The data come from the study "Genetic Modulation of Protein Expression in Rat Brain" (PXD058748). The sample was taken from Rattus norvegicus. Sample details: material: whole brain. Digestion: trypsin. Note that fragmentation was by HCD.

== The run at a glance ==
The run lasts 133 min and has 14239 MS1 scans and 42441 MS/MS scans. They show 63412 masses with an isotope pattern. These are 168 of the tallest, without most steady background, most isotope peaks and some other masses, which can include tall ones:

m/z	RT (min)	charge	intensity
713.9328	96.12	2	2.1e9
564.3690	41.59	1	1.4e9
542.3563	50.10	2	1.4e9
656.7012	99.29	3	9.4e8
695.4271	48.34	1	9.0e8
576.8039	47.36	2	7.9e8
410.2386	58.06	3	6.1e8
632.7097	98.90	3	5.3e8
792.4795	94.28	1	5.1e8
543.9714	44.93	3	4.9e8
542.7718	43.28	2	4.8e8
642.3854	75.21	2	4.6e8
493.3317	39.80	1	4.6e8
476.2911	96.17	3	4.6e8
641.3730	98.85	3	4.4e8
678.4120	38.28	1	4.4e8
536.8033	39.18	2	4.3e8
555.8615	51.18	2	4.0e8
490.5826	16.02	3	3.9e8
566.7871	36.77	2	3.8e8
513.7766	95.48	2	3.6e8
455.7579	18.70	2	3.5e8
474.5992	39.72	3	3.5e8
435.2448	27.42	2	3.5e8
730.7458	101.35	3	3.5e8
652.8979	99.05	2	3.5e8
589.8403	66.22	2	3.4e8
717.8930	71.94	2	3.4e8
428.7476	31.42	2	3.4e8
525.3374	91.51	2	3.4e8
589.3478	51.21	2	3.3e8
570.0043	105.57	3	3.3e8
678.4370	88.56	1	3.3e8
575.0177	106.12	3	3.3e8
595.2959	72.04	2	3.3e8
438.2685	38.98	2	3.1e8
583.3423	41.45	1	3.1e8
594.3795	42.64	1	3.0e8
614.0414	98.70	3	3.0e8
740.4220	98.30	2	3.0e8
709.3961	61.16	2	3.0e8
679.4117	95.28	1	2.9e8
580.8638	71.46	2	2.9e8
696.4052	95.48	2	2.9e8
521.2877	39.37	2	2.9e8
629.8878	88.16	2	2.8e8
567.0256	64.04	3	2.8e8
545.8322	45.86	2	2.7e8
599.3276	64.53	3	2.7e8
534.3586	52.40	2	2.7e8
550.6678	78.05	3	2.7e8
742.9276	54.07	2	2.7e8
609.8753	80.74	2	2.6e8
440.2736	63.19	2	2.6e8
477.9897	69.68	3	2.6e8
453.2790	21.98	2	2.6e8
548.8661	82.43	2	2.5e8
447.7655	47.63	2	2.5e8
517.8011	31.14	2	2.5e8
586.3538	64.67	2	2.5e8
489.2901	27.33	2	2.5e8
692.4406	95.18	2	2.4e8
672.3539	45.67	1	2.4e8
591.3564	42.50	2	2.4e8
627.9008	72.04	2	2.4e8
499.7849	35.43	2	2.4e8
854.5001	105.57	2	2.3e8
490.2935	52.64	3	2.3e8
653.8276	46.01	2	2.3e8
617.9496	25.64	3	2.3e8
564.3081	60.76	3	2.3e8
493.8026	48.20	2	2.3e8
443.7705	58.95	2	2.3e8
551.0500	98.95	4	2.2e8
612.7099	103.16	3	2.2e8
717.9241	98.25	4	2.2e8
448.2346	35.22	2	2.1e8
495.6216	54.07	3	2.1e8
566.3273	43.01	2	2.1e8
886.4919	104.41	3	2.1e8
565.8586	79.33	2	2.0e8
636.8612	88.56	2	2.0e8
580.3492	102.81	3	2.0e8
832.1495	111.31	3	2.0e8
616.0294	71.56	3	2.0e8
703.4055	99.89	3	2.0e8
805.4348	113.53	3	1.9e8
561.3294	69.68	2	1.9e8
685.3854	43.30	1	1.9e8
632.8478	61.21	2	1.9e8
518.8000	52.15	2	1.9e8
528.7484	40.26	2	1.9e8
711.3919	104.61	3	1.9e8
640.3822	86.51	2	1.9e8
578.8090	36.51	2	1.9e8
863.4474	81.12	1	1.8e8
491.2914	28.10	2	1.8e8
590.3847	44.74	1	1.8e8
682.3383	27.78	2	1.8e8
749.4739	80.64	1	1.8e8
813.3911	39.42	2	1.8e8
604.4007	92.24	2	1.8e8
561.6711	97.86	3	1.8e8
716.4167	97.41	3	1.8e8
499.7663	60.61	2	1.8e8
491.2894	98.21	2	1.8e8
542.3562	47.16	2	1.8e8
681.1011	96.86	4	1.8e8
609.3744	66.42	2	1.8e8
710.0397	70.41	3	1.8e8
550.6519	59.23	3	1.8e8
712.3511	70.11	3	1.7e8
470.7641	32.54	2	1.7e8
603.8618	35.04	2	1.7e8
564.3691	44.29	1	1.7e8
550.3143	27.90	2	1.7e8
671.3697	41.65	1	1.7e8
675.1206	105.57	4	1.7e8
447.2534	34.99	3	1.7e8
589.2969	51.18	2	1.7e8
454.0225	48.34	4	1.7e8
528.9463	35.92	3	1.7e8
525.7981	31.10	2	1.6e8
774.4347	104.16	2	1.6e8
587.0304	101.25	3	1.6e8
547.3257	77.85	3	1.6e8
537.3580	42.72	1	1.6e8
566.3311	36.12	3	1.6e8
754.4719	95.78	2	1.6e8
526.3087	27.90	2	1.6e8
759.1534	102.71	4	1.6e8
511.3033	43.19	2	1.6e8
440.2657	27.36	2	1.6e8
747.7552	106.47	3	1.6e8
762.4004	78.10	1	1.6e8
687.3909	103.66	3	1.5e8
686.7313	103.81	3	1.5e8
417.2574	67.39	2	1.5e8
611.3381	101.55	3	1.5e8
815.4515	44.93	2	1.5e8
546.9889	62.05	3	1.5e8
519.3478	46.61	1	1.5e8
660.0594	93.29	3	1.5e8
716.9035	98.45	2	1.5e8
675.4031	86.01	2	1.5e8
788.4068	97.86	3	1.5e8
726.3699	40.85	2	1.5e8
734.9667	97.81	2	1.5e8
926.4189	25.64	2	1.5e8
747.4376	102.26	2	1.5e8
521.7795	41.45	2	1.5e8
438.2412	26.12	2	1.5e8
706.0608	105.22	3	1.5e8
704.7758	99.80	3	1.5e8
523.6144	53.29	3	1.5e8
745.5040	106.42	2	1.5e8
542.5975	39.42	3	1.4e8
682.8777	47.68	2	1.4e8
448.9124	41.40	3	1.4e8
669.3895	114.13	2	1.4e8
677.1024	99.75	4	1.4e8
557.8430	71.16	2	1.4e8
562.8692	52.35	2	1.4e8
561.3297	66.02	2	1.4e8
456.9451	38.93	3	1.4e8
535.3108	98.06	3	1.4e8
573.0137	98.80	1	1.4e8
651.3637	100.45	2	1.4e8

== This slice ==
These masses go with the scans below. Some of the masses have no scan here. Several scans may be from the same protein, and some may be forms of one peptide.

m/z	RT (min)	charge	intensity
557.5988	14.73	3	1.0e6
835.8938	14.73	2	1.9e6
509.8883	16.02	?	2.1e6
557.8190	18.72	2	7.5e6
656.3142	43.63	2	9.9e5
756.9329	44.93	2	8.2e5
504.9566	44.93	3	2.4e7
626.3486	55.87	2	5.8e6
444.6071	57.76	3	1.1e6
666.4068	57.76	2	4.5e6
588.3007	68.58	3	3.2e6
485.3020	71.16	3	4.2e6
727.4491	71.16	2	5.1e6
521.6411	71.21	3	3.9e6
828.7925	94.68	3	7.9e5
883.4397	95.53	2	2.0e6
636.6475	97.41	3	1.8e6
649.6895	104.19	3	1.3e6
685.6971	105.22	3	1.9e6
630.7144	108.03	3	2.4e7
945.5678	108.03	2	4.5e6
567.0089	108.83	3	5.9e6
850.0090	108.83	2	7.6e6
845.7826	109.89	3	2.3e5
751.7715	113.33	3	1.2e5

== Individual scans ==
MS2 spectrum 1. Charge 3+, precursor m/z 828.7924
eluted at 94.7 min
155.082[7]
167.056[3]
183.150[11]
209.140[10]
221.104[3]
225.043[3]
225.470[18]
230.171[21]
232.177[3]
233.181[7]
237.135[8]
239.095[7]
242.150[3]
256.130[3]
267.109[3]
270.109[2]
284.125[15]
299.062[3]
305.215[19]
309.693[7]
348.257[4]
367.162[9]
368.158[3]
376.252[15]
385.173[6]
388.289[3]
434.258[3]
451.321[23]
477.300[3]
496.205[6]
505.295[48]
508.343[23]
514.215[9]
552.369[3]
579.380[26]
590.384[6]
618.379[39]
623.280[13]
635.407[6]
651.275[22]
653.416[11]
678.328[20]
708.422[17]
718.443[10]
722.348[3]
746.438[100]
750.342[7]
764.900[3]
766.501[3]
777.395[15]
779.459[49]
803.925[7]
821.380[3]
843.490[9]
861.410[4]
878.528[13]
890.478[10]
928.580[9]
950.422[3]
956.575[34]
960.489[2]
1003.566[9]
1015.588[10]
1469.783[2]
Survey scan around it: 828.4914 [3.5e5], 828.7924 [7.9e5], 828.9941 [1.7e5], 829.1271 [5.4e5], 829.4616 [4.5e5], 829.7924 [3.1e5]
Fragment matches:
746.438  b4+
779.459  y5+
505.295  b2+
618.379  b3+
956.575  b6+
579.380  y3+
451.321  y1+
508.343  y2+
651.275  int(PGETEH)
305.215  whole tag
708.422  y4+
284.125  int(PGE)
376.252  b1+
878.528  y6+
209.140  int(HV-CO)
718.443  a4+
1015.588  y7+
928.580  a6+
843.490  b5+
514.215  int(PGETE)
237.135  int(HV)
155.082  int(PG)
803.925  b12++
385.173  int(PGET)
590.384  a3+
348.257  a1+
368.158  int(TEH)
764.900  y12++
477.300  a2+
267.109  int(EH)
242.150  int(LQ)
1469.783  b11+
What it could be: {"(+304.21)-AELQPLPGETEHVAEAGK(+304.21)": "99%"}
Protein: Mitochondria-localized glutamic acid-rich protein (Mgarp, D4A4W7)

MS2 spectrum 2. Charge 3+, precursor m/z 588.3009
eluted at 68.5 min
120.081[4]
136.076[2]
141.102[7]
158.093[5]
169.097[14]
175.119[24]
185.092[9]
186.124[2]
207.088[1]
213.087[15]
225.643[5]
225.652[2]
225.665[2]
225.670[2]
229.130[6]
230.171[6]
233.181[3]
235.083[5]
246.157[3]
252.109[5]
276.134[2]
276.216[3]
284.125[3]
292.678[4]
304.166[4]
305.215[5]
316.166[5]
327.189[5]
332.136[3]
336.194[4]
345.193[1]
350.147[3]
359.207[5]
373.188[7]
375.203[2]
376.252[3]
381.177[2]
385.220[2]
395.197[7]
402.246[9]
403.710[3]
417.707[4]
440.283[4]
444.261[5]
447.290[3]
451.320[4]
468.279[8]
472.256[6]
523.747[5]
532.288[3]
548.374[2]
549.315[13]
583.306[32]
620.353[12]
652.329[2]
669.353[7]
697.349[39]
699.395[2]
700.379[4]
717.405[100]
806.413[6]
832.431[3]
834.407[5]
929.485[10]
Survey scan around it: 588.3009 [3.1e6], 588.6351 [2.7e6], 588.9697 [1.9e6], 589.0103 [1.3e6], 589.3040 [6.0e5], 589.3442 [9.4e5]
Fragment matches:
717.405  y7+
697.349  b3+
583.306  b2+
175.119  y1+
213.087  int(PD)
169.097  int(PA)
549.315  y5+
620.353  y6+
929.485  y9+
185.092  int(PD-CO)
402.246  y4+
468.279  b1+
373.188  int(PAFG)
141.102  int(PA-CO)
669.353  a3+
229.130  y2-NH3+
472.256  int(PAFGV)
806.413  a4+
305.215  whole tag
158.093  y1-NH3+
359.207  y7++
834.407  b4+
523.747  b6++
316.166  int(PAF)
252.109  int(NH)
120.081  Imm-F
417.707  b4++
304.166  int(FGV)
440.283  a1+
700.379  y7-NH3+
832.431  y8+
246.157  y2+
532.288  y5-NH3+
350.147  int(HPD)
284.125  int(DPA)
381.177  int(PDPA)
375.203  int(AFGV)
385.220  y4-NH3+
136.076  Imm-Y
276.134  int(AFG)
What it could be: {"(+304.21)-YDNHPDPAFGVAR": "99%"}
Protein: E3 ubiquitin-protein ligase TRIM9 (Trim9, Q91ZY8)

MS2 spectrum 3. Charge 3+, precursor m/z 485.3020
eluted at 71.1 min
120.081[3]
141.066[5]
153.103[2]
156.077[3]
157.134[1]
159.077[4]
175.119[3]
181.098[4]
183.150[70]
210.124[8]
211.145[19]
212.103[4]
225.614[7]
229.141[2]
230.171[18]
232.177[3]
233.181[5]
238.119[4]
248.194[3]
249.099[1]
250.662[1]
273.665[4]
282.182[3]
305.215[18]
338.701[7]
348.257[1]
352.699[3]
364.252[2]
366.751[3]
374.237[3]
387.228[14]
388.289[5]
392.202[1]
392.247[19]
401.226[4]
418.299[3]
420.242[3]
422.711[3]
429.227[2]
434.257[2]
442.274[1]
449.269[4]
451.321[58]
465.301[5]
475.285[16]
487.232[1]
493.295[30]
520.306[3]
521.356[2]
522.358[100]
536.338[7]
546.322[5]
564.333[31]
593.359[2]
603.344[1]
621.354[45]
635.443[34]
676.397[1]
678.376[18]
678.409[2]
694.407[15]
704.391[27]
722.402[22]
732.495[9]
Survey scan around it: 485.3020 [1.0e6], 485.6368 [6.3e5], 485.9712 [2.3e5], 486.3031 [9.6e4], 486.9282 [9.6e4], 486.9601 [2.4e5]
Fragment matches:
522.358  y2+
183.150  int(PL-CO)
451.321  y1+
621.354  b4+
635.443  y3+
564.333  b3+
493.295  b2+
704.391  b5-H2O+
722.402  b5+
211.145  int(PL)
392.247  b1+
305.215  whole tag
475.285  b2-H2O+
694.407  a5+
732.495  y4+
536.338  a3+
465.301  a2+
546.322  b3-H2O+
141.066  int(GT-H2O)
159.077  int(GT)
282.182  int(PLA)
366.751  y4++
364.252  a1+
593.359  a4+
603.344  b4-H2O+
What it could be: {"(+304.21)-STAGTPLAK(+304.21)": "99%"}
Protein: Myosin light chain 6B like 1 (Myl6bl1, D3ZHA7)

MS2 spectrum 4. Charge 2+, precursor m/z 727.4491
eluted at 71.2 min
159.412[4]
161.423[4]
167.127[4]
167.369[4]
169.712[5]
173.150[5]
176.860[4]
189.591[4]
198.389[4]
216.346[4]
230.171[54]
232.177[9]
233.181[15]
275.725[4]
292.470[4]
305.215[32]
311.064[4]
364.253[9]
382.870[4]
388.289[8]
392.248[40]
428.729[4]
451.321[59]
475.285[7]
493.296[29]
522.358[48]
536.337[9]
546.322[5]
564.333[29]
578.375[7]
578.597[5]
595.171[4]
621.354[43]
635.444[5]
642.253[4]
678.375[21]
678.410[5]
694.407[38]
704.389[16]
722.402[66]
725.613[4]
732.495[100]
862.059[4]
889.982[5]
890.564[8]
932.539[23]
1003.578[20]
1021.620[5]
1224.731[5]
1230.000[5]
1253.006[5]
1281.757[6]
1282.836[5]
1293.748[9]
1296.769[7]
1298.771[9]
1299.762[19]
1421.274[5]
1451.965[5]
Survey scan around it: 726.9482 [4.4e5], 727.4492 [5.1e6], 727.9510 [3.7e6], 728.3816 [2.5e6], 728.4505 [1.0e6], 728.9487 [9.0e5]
The same neutral mass as scan 3, in a different charge state and at about the same time. Shared peaks include that scan's b2+, b3+, b4+, b5+, y1+, y2+, y3+ and y4+.
Fragment matches:
732.495  y4+
722.402  b5+
451.321  y1+
522.358  y2+
621.354  b4+
392.248  b1+
694.407  a5+
305.215  whole tag
493.296  b2+
564.333  b3+
932.539  b7+
1003.578  b8+
704.389  b5-H2O+
364.253  a1+
536.337  a3+
890.564  y6+
475.285  b2-H2O+
635.444  y3+
546.322  b3-H2O+
What it could be: {"(+304.21)-STAGTPLAK(+304.21)": "99%"}
Protein: Myosin light chain 6B like 1 (Myl6bl1, D3ZHA7)

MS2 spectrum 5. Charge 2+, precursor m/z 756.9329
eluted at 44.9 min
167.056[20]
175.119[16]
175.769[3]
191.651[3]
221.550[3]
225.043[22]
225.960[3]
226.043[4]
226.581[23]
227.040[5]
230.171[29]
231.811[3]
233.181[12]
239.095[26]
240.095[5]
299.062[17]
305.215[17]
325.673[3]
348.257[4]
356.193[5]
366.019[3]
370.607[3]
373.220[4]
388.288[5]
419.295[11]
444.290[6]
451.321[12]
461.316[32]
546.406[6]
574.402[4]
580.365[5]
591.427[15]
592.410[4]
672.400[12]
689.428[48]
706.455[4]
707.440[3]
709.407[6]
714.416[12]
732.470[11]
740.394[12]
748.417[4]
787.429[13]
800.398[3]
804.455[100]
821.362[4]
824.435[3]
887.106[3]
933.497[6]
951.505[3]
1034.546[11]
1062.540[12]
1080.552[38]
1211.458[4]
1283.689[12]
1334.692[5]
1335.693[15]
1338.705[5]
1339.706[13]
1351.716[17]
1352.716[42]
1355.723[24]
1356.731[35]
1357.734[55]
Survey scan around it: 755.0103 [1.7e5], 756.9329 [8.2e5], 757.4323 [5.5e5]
Fragment matches:
804.455  b4+
689.428  b3+
461.316  b1+
305.215  whole tag
787.429  b4-NH3+
1062.540  b6+
451.321  y1+
672.400  b3-NH3+
1034.546  a6+
933.497  b5+
709.407  y3+
546.406  a2+
580.365  y2+
748.417  prec-NH3++
574.402  b2+
824.435  y4+
What it could be: {"(+304.21)-RLDDEEK(+304.21)": "98%"}
Protein: Similar to RalBP1 associated Eps domain containing protein 2 (RalBP1-interacting protein 2) (Predicted) (Reps2, A6K2P2)

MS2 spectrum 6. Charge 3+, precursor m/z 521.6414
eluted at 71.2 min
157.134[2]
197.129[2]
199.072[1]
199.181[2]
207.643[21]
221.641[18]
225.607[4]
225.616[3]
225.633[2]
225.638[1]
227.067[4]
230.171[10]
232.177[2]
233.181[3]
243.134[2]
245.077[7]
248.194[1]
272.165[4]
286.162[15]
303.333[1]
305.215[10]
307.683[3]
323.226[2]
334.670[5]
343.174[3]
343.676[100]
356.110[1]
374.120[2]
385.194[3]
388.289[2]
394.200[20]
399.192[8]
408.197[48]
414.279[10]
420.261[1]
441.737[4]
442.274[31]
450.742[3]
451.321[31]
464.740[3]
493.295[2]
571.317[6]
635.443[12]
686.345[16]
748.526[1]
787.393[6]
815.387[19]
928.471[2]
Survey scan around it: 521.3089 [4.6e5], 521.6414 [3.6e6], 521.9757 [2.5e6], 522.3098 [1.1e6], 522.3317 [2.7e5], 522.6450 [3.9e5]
Fragment matches:
343.676  b3++
408.197  b4++
442.274  b1+
451.321  y1+
815.387  b4+
221.641  b1++
686.345  b3+
286.162  b2++
635.443  y3+
414.279  a1+
305.215  whole tag
399.192  b4-H2O++
245.077  int(ED)
787.393  a4+
571.317  b2+
334.670  b3-H2O++
227.067  int(ED-H2O)
464.740  b5++
243.134  int(EL)
928.471  b5+
374.120  int(EDE)
356.110  int(EDE-H2O)
748.526  y4+
What it could be: {"(+304.21)-HEDELLAK(+304.21)": "99%"}
Protein: Myosin-9 (Myh9, Q62812)

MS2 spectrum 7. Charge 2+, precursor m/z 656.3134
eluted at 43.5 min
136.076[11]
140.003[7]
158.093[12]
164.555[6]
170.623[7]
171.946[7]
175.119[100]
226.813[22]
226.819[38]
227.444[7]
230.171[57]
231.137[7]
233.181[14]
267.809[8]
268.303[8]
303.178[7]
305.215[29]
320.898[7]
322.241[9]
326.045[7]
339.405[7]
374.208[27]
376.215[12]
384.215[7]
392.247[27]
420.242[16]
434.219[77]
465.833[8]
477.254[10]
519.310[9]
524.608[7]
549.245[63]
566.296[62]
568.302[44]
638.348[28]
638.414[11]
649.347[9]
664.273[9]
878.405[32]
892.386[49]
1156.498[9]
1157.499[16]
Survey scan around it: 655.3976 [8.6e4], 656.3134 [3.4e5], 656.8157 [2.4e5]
Fragment matches:
175.119  y1+
434.219  y3+
549.245  y4+
892.386  y7+
878.405  b5+
305.215  whole tag
392.247  a1+
420.242  b1+
158.093  y1-NH3+
664.273  y5+
519.310  b2+
303.178  y2+
What it could be: {"(+304.21)-DVEDDMQR": "99%"}
Protein: N-alpha-acetyltransferase 35, NatC auxiliary subunit (Naa35, Q6DKG0)

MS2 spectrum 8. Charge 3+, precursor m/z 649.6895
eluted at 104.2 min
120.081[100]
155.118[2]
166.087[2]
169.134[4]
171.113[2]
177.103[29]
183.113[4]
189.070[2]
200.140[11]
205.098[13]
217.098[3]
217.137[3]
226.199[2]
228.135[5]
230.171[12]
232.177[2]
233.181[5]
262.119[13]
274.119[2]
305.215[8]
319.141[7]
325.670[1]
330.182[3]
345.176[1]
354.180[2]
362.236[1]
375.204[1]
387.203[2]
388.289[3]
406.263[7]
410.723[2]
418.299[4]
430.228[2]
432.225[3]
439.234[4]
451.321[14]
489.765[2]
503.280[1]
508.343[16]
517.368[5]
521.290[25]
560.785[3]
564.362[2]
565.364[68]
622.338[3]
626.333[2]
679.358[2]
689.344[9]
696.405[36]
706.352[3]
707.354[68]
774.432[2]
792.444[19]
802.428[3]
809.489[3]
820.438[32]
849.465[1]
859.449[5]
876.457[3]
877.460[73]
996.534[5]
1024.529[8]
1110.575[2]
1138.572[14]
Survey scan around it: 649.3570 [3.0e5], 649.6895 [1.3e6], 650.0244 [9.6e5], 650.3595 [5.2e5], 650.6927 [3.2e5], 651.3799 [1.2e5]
Fragment matches:
120.081  Imm-F
877.460  b6+
707.354  b4+
565.364  y3+
696.405  y4+
820.438  b5+
177.103  int(GF-CO)
521.290  b2+
792.444  a5+
508.343  y2+
451.321  y1+
1138.572  b8+
262.119  int(FN)
205.098  int(GF)
200.140  int(NI-CO)
689.344  b4-H2O+
305.215  whole tag
1024.529  b7+
406.263  b1+
319.141  int(GFN)
996.534  a7+
859.449  b6-H2O+
228.135  int(NI)
622.338  a3+
802.428  b5-H2O+
809.489  y5+
432.225  int(LGFN)
1110.575  a8+
679.358  a4+
171.113  int(GL)
189.070  int(MG)
849.465  a6+
375.204  int(FNI)
503.280  b2-H2O+
What it could be: {"(+304.21)-TDEGLGFNIMGGK(+304.21)": "99%"}
Protein: Protein lin-7 homolog B (Lin7b, Q9Z252)

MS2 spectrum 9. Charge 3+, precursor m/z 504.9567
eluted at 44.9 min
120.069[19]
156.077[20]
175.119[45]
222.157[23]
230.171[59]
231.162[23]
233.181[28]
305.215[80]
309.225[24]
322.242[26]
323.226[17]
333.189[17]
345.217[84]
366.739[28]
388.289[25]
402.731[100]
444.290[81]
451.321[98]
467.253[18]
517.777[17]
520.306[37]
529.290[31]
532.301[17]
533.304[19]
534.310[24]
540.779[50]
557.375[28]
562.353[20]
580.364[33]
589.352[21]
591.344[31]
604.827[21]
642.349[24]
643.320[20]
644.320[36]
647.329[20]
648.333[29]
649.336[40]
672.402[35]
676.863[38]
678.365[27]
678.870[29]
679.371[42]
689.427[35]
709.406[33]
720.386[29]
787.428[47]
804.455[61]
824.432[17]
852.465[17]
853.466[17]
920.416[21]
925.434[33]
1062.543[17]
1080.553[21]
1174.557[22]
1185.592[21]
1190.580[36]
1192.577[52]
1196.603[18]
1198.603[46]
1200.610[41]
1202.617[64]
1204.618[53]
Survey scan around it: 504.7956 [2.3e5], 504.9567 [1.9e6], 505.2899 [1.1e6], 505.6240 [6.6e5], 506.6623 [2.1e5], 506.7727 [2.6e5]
The same neutral mass as scan 5, in a different charge state and at about the same time. Recurring here: scan 5's b3+, b4+, b6+, y1+, y2+, y3+ and y4+.
Fragment matches:
402.731  b4++
451.321  y1+
345.217  b3++
305.215  whole tag
804.455  b4+
787.428  b4-NH3+
689.427  b3+
672.402  b3-NH3+
580.364  y2+
709.406  y3+
557.375  b2-NH3+
231.162  b1++
562.353  y2-H2O+
467.253  b5++
1062.543  b6+
824.432  y4+
What it could be: {"(+304.21)-RLDDEEK(+304.21)": "99%"}
Protein: Similar to RalBP1 associated Eps domain containing protein 2 (RalBP1-interacting protein 2) (Predicted) (Reps2, A6K2P2)

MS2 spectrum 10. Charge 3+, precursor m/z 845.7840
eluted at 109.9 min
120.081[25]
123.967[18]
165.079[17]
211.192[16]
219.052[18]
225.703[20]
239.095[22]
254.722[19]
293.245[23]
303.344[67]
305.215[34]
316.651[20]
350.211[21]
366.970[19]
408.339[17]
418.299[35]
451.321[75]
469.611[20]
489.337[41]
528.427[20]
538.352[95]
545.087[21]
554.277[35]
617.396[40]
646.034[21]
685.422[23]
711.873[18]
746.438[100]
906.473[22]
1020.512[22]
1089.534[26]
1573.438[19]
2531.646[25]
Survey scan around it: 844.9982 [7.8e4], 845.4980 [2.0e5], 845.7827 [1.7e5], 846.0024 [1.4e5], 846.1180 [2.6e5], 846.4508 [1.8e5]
Fragment matches:
746.438  b4+
538.352  y2+
451.321  y1+
489.337  b2+
617.396  b3+
418.299  b1+
305.215  whole tag
1089.534  b7-H2O+
120.081  Imm-F
685.422  y3+
1020.512  b6+
906.473  b5+
What it could be: {"(+304.21)-LAQEC(+57.02)NSLSDVLDTFSK(+304.21)": "99%"}
Protein: FAST kinase domain-containing protein 2, mitochondrial (Fastkd2, Q5M7V7)

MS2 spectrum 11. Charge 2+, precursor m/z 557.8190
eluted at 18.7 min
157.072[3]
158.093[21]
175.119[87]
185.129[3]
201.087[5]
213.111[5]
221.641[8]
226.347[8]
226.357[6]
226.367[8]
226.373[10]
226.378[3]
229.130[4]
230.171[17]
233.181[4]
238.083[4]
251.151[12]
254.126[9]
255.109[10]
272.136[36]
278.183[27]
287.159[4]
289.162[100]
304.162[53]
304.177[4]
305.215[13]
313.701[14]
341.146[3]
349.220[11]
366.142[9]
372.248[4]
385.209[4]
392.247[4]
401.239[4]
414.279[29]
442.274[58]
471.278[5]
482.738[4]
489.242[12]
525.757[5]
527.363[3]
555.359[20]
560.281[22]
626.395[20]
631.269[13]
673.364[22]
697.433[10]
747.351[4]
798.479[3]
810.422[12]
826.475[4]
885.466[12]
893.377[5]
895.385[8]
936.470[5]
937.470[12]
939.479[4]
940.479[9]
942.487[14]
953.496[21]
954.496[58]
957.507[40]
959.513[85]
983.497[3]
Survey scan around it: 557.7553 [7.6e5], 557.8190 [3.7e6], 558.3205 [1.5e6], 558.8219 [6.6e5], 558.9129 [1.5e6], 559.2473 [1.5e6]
Fragment matches:
289.162  y2+
175.119  y1+
442.274  b1+
272.136  y2-NH3+
414.279  a1+
673.364  y6+
560.281  y5+
158.093  y1-NH3+
555.359  b2+
626.395  b3+
305.215  whole tag
489.242  y4+
349.220  b4++
697.433  b4+
201.087  int(AE)
385.209  int(LAAE)
826.475  b5+
527.363  a2+
185.129  int(LA)
798.479  a5+
What it could be: {"(+304.21)-HLAAENR": "85%"}
Protein: Myosin-9 (Myh9, Q62812)

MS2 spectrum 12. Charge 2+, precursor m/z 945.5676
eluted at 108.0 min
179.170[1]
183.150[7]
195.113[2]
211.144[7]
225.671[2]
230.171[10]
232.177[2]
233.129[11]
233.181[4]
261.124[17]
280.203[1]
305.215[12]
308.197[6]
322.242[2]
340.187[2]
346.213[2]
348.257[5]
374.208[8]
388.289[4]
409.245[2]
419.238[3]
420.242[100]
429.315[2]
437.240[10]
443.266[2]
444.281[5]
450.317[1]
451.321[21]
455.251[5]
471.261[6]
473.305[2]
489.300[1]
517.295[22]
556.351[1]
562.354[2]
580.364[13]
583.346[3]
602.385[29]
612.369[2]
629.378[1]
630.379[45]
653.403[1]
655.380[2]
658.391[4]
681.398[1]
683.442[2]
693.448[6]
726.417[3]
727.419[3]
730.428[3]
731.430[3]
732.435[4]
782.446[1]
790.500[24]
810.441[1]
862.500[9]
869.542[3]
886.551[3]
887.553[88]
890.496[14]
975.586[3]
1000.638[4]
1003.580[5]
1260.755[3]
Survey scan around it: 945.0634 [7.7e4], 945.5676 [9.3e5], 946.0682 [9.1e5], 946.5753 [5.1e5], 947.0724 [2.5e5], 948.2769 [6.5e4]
Fragment matches:
420.242  b1+
887.553  y5+
630.379  b3+
602.385  a3+
790.500  y4+
517.295  b2+
451.321  y1+
261.124  int(PY)
890.496  b5+
580.364  y2+
305.215  whole tag
233.129  int(PY-CO)
437.240  int(PPLE)
862.500  a5+
374.208  int(IPY)
183.150  int(PI-CO)
211.144  int(PI)
693.448  y3+
471.261  int(PIPY)
308.197  int(PIP)
1003.580  b6+
444.281  y5++
1000.638  y6+
1260.755  y8+
869.542  y5-H2O+
975.586  a6+
195.113  int(PP)
340.187  int(PLE)
562.354  y2-H2O+
612.369  b3-H2O+
489.300  a2+
681.398  int(PIPYLP)
What it could be: {"(+304.21)-DPIPYLPPLEK(+304.21)": "99%"}
Protein: U1 small nuclear ribonucleoprotein 70 kDa (Snrnp70, F7FIU1)

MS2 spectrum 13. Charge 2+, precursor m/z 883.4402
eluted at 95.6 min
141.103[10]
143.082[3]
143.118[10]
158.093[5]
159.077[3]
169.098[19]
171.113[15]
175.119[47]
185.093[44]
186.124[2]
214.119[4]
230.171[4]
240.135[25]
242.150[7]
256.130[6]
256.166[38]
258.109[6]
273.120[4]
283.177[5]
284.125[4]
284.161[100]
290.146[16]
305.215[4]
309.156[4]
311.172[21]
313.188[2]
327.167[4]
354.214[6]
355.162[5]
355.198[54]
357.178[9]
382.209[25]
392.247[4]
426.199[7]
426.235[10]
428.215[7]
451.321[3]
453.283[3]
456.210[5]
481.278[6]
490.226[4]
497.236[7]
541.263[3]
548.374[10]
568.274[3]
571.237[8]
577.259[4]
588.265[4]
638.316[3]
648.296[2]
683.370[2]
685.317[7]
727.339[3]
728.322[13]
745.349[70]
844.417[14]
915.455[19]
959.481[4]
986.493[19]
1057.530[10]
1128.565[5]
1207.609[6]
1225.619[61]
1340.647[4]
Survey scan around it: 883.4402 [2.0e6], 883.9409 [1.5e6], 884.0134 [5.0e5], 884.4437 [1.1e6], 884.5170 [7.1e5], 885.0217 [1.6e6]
Fragment matches:
284.161  b3+
745.349  y7+
1225.619  y13+
355.198  b4+
175.119  y1+
185.093  b2+
256.166  a3+
240.135  int(PAA)
382.209  int(PAAAA)
311.172  int(PAAA)
915.455  y9+
169.098  int(PA)
986.493  y10+
290.146  y2+
171.113  int(AV)
844.417  y8+
728.322  y7-NH3+
1057.530  y11+
141.103  int(PA-CO)
143.118  int(AV-CO)
426.235  b5+
357.178  int(VAAD)
571.237  int(PASAED)
242.150  int(AVA)
258.109  int(AAD)
1207.609  y13-H2O+
256.130  int(PAS)
481.278  int(PAAAAV)
355.162  int(AADP)
1128.565  y12+
158.093  y1-NH3+
456.210  int(PASAE)
214.119  int(AAA)
327.167  int(PASA)
490.226  y4+
577.259  y5+
284.125  int(ADP)
273.120  y2-NH3+
1340.647  y14+
727.339  y7-H2O+
159.077  int(AS)
541.263  b6+
143.082  int(AA)
638.316  b7+
313.188  int(AVAA)
648.296  y6+
What it could be: {"(+42.01)-AAVAADPAAAAVPASAEDR": "99%"}
Protein: Ubiquitin carboxyl-terminal hydrolase 11 (Usp11, Q5D006)

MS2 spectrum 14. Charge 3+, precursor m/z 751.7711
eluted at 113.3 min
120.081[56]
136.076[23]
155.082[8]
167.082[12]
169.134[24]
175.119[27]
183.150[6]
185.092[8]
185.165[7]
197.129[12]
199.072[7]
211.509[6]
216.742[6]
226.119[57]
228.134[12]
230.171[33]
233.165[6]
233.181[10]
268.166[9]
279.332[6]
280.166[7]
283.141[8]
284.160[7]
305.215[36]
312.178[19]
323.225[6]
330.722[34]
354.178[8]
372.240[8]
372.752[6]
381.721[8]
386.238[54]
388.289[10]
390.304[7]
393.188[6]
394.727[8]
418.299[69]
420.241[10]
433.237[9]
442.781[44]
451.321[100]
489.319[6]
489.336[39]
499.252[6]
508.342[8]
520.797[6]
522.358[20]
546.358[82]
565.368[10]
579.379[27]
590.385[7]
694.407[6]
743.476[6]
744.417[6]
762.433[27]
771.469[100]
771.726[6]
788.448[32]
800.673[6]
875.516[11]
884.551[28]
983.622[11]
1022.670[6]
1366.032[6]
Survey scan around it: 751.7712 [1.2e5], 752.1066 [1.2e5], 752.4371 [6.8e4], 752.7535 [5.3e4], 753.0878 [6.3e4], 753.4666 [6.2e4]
Fragment matches:
771.469  b5+
451.321  y1+
546.358  b3+
418.299  b1+
226.119  int(PQ)
120.081  Imm-F
489.336  b2+
305.215  whole tag
884.551  b6+
579.379  y3+
522.358  y2+
228.134  int(VQ)
983.622  b7+
283.141  int(GPQ)
155.082  int(GP)
354.178  int(AGPQ)
390.304  a1+
694.407  y4+
743.476  a5+
What it could be: {"(+304.21)-LAGPQLVQMFIGDGAK(+304.21)": "99%"}
Protein: 26S proteasome regulatory subunit 6A (Psmc3, Q63569)

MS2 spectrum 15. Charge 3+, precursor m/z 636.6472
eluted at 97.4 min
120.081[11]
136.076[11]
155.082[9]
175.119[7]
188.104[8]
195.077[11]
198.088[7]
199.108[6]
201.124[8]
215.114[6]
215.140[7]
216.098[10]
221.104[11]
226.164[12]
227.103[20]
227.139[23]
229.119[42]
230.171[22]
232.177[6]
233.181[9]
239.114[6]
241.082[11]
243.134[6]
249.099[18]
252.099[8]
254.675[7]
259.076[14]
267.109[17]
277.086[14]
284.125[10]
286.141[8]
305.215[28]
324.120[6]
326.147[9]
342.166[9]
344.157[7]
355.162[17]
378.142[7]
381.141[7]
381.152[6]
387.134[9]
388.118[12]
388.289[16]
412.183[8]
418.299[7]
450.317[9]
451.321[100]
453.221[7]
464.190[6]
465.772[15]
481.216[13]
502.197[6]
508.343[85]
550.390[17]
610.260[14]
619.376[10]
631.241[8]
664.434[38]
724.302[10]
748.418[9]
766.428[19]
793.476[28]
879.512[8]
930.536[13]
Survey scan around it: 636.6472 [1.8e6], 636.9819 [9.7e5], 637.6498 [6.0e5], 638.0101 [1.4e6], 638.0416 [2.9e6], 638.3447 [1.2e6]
Fragment matches:
451.321  y1+
508.343  y2+
305.215  whole tag
227.139  b2+
766.428  y4+
355.162  int(PEQ)
226.164  y1++
619.376  y3-H2O+
284.125  int(GPE)
342.166  b3+
748.418  y4-H2O+
631.241  int(PEQM(+15.99)E)
286.141  int(LDG)
879.512  y5+
412.183  int(GPEQ)
254.675  y2++
502.197  int(PEQM(+15.99))
What it could be: {"(+42.01)-ALDGPEQM(+15.99)ELEEGK(+304.21)": "90%"}
Protein: 26S proteasome regulatory subunit 8 (Psmc5, P62198)

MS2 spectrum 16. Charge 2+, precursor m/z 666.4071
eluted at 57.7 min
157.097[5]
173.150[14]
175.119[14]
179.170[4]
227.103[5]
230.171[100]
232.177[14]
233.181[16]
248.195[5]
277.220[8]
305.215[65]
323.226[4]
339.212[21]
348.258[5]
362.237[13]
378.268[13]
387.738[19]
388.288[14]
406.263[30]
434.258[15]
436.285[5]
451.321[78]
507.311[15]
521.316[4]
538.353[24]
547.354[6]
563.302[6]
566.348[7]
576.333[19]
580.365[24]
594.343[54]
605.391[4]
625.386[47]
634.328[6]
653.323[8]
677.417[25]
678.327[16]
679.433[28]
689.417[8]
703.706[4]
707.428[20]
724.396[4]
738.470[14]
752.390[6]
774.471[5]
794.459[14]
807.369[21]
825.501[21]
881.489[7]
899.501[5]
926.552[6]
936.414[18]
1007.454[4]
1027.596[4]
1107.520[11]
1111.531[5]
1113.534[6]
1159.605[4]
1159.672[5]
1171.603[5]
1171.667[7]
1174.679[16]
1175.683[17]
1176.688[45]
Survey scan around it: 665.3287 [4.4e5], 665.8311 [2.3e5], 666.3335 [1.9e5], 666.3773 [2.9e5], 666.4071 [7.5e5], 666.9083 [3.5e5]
Fragment matches:
451.321  y1+
305.215  whole tag
594.343  b3+
625.386  y3+
406.263  b1+
679.433  a4+
538.353  y2+
825.501  y5+
707.428  b4+
576.333  b3-H2O+
507.311  b2+
794.459  b5+
738.470  y4+
378.268  a1+
689.417  b4-H2O+
881.489  b6+
566.348  a3+
926.552  y6+
What it could be: {"(+304.21)-TTSLSSK(+304.21)": "95%"}
Protein: Exocyst complex component 5 (Exoc5, P97878)
Probably co-isolated: (+304.21)-EEDEEAESPPEK(+304.21) (3+), giving b2+ 563.302, y2+ 580.365, y3+ 677.417, b3+ 678.327, y4+ 774.471, b4+ 807.369, b5+ 936.414, b6+ 1007.454

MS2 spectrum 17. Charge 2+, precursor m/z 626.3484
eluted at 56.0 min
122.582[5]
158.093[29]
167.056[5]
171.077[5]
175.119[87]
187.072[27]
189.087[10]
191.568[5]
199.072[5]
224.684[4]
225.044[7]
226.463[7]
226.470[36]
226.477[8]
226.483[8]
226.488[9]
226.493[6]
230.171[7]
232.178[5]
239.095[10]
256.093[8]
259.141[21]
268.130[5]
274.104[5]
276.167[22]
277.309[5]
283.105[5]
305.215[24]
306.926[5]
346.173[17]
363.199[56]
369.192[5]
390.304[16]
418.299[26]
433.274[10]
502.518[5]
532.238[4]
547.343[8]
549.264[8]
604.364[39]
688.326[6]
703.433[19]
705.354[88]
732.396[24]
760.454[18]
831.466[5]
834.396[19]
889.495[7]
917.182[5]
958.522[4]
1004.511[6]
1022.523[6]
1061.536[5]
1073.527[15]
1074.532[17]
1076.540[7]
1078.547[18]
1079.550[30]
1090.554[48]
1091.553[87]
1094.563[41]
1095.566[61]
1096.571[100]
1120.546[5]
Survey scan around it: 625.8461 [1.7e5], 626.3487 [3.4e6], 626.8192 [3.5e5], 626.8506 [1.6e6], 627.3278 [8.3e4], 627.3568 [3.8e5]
Fragment matches:
705.354  y7+
175.119  y1+
363.199  y3+
604.364  b3+
158.093  y1-NH3+
187.072  int(EG)
418.299  b1+
305.215  whole tag
276.167  y2+
259.141  y2-NH3+
834.396  y8+
703.433  b4+
760.454  b5+
346.173  y3-NH3+
390.304  a1+
189.087  int(ST)
547.343  b2+
256.093  int(GES-H2O)
549.264  y5+
889.495  b6+
688.326  y7-NH3+
274.104  int(GES)
171.077  int(ST-H2O)
532.238  y5-NH3+
958.522  b7-H2O+
What it could be: {"(+304.21)-LEGVGESTR": "99%"}
Protein: NADPH:adrenodoxin oxidoreductase, mitochondrial (Fdxr, P56522)

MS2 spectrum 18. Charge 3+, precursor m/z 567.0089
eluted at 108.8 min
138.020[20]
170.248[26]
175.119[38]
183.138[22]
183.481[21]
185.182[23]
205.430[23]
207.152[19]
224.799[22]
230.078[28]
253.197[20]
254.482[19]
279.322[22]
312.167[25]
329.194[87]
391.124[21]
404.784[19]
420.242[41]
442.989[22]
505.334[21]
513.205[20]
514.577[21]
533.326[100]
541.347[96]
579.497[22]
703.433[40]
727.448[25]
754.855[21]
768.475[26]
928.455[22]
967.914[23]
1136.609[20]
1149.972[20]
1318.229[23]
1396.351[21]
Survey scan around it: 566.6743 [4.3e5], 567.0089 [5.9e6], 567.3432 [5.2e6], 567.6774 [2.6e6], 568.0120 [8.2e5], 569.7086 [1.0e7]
Fragment matches:
533.326  b2+
541.347  y5+
329.194  y3+
420.242  b1+
703.433  b4+
175.119  y1+
230.078  int(DN)
768.475  y7+
312.167  y3-NH3+
505.334  a2+
What it could be: {"(+304.21)-DLIGIDNLVIPGR": "99%"}
Protein: FERM, ARHGEF and pleckstrin domain-containing protein 1 (Farp1, F1LYQ8)

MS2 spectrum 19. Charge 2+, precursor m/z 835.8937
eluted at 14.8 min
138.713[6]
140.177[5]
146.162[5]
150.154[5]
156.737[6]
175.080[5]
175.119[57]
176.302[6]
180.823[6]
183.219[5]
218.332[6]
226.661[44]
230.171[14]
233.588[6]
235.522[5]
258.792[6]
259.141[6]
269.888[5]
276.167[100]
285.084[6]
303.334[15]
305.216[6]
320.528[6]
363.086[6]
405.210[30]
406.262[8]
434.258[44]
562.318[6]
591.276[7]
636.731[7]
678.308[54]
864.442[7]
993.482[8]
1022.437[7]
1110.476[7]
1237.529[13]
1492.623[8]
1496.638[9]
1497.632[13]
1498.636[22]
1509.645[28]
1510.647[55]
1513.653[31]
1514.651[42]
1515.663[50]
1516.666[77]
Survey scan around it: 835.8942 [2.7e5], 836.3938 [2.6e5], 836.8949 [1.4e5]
Fragment matches:
276.167  y2+
175.119  y1+
678.308  y6+
434.258  b1+
405.210  y3+
1237.529  y11+
406.262  a1+
993.482  b6+
864.442  b5+
591.276  y5+
1022.437  y9+
259.141  y2-NH3+
562.318  b2+
305.216  whole tag
What it could be: {"(+304.21)-EQSSQESGEETR": "99%"}
Protein: Secretogranin-1 (Chgb, O35314)

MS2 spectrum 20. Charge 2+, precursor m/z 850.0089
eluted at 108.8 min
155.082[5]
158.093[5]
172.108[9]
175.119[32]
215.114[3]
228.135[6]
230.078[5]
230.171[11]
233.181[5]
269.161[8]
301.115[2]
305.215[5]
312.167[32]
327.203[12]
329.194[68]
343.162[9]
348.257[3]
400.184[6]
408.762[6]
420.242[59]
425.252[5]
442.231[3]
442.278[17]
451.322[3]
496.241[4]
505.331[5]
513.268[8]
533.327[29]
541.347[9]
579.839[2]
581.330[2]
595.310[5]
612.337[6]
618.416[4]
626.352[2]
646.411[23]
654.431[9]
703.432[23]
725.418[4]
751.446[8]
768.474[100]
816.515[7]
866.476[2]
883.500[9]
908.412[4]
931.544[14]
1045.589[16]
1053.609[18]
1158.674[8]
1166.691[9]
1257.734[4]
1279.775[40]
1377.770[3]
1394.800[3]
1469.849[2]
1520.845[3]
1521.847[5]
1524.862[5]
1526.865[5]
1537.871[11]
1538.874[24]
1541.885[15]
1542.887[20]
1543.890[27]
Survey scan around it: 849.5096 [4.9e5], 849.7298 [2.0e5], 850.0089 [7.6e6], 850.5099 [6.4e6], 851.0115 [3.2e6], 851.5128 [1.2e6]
The same neutral mass as scan 18, in a different charge state and at about the same time. The peaks in common include scan 18's b1+, b2+, b4+, y1+, y3+, y5+ and y7+.
Fragment matches:
768.474  y7+
329.194  y3+
420.242  b1+
1279.775  y12+
312.167  y3-NH3+
175.119  y1+
533.327  b2+
703.432  b4+
646.411  b3+
1053.609  y10+
442.278  y4+
1045.589  b7+
931.544  b6+
327.203  int(NLV)
1166.691  y11+
654.431  y6+
343.162  int(IDN)
541.347  y5+
883.500  y8+
1158.674  b8+
751.446  y7-NH3+
816.515  b5+
400.184  int(GIDN)
228.135  int(NL)
425.252  y4-NH3+
505.331  a2+
155.082  int(PG)
158.093  y1-NH3+
305.215  whole tag
230.078  int(DN)
618.416  a3+
1257.734  b9+
215.114  y2-NH3+
442.231  int(DNLV)
866.476  y8-NH3+
What it could be: {"(+304.21)-DLIGIDNLVIPGR": "99%"}
Protein: FERM, ARHGEF and pleckstrin domain-containing protein 1 (Farp1, F1LYQ8)

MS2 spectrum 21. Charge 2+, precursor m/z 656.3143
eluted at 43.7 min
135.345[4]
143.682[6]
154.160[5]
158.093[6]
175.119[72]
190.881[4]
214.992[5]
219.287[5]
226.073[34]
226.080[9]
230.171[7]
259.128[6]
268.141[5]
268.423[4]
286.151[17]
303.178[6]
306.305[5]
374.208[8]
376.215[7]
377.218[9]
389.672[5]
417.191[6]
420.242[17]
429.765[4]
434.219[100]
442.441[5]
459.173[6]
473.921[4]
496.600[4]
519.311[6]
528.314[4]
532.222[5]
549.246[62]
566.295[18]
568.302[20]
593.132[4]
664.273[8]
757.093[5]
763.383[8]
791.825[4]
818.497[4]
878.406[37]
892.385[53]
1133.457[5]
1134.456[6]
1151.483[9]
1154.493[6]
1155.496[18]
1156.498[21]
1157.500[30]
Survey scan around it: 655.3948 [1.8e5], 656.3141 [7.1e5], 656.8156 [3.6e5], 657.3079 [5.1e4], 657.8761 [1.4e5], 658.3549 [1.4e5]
Same precursor as scan 7 and at about the same time. The peaks in common include scan 7's b2+, b5+, y1+, y2+, y3+, y4+, y5+ and y7+.
Fragment matches:
434.219  y3+
175.119  y1+
549.246  y4+
892.385  y7+
878.406  b5+
420.242  b1+
286.151  y2-NH3+
664.273  y5+
763.383  b4+
158.093  y1-NH3+
303.178  y2+
519.311  b2+
459.173  int(VEDD)
417.191  y3-NH3+
532.222  y4-NH3+
What it could be: {"(+304.21)-DVEDDMQR": "99%"}
Protein: N-alpha-acetyltransferase 35, NatC auxiliary subunit (Naa35, Q6DKG0)

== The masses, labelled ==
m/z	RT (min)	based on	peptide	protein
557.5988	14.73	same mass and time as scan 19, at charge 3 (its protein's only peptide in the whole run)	(+304.21)-EQSSQESGEETR	Chgb (rests on one peptide)
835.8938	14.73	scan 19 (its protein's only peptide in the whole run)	(+304.21)-EQSSQESGEETR	Chgb (rests on one peptide)
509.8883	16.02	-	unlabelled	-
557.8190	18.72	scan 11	(+304.21)-HLAAENR	Myh9
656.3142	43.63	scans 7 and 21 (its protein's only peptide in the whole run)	(+304.21)-DVEDDMQR	Naa35 (rests on one peptide)
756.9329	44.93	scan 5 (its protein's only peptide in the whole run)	(+304.21)-RLDDEEK(+304.21)	Reps2 (rests on one peptide)
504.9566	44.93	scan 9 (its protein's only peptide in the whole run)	(+304.21)-RLDDEEK(+304.21)	Reps2 (rests on one peptide)
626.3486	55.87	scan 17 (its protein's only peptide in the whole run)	(+304.21)-LEGVGESTR	Fdxr (rests on one peptide)
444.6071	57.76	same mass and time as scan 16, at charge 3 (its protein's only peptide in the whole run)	(+304.21)-TTSLSSK(+304.21)	Exoc5 (rests on one peptide)
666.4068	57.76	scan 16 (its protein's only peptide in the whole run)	(+304.21)-TTSLSSK(+304.21)	Exoc5 (rests on one peptide)
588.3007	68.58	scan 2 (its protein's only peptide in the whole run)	(+304.21)-YDNHPDPAFGVAR	Trim9 (rests on one peptide)
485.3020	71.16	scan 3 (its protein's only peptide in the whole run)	(+304.21)-STAGTPLAK(+304.21)	Myl6bl1 (rests on one peptide)
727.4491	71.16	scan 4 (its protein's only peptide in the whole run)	(+304.21)-STAGTPLAK(+304.21)	Myl6bl1 (rests on one peptide)
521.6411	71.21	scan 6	(+304.21)-HEDELLAK(+304.21)	Myh9
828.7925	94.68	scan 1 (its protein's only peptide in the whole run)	(+304.21)-AELQPLPGETEHVAEAGK(+304.21)	Mgarp (rests on one peptide)
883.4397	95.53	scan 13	(+42.01)-AAVAADPAAAAVPASAEDR	Usp11
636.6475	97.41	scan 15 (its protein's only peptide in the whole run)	(+42.01)-ALDGPEQM(+15.99)ELEEGK(+304.21)	Psmc5 (rests on one peptide)
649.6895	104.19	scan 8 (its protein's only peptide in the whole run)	(+304.21)-TDEGLGFNIMGGK(+304.21)	Lin7b (rests on one peptide)
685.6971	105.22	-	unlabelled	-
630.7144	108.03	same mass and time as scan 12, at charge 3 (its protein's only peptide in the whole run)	(+304.21)-DPIPYLPPLEK(+304.21)	Snrnp70 (rests on one peptide)
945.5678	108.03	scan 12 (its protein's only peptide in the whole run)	(+304.21)-DPIPYLPPLEK(+304.21)	Snrnp70 (rests on one peptide)
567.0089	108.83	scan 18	(+304.21)-DLIGIDNLVIPGR	Farp1
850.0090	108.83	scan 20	(+304.21)-DLIGIDNLVIPGR	Farp1
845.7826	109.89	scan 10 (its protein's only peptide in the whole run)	(+304.21)-LAQEC(+57.02)NSLSDVLDTFSK(+304.21)	Fastkd2 (rests on one peptide)
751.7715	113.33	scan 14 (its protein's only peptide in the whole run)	(+304.21)-LAGPQLVQMFIGDGAK(+304.21)	Psmc3 (rests on one peptide)

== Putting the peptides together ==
- Scans 6 and 11: 2 peptides of Myosin-9 (Myh9, Q62812). These scans cover residues 843-850 and 861-867 of its 1961 residues.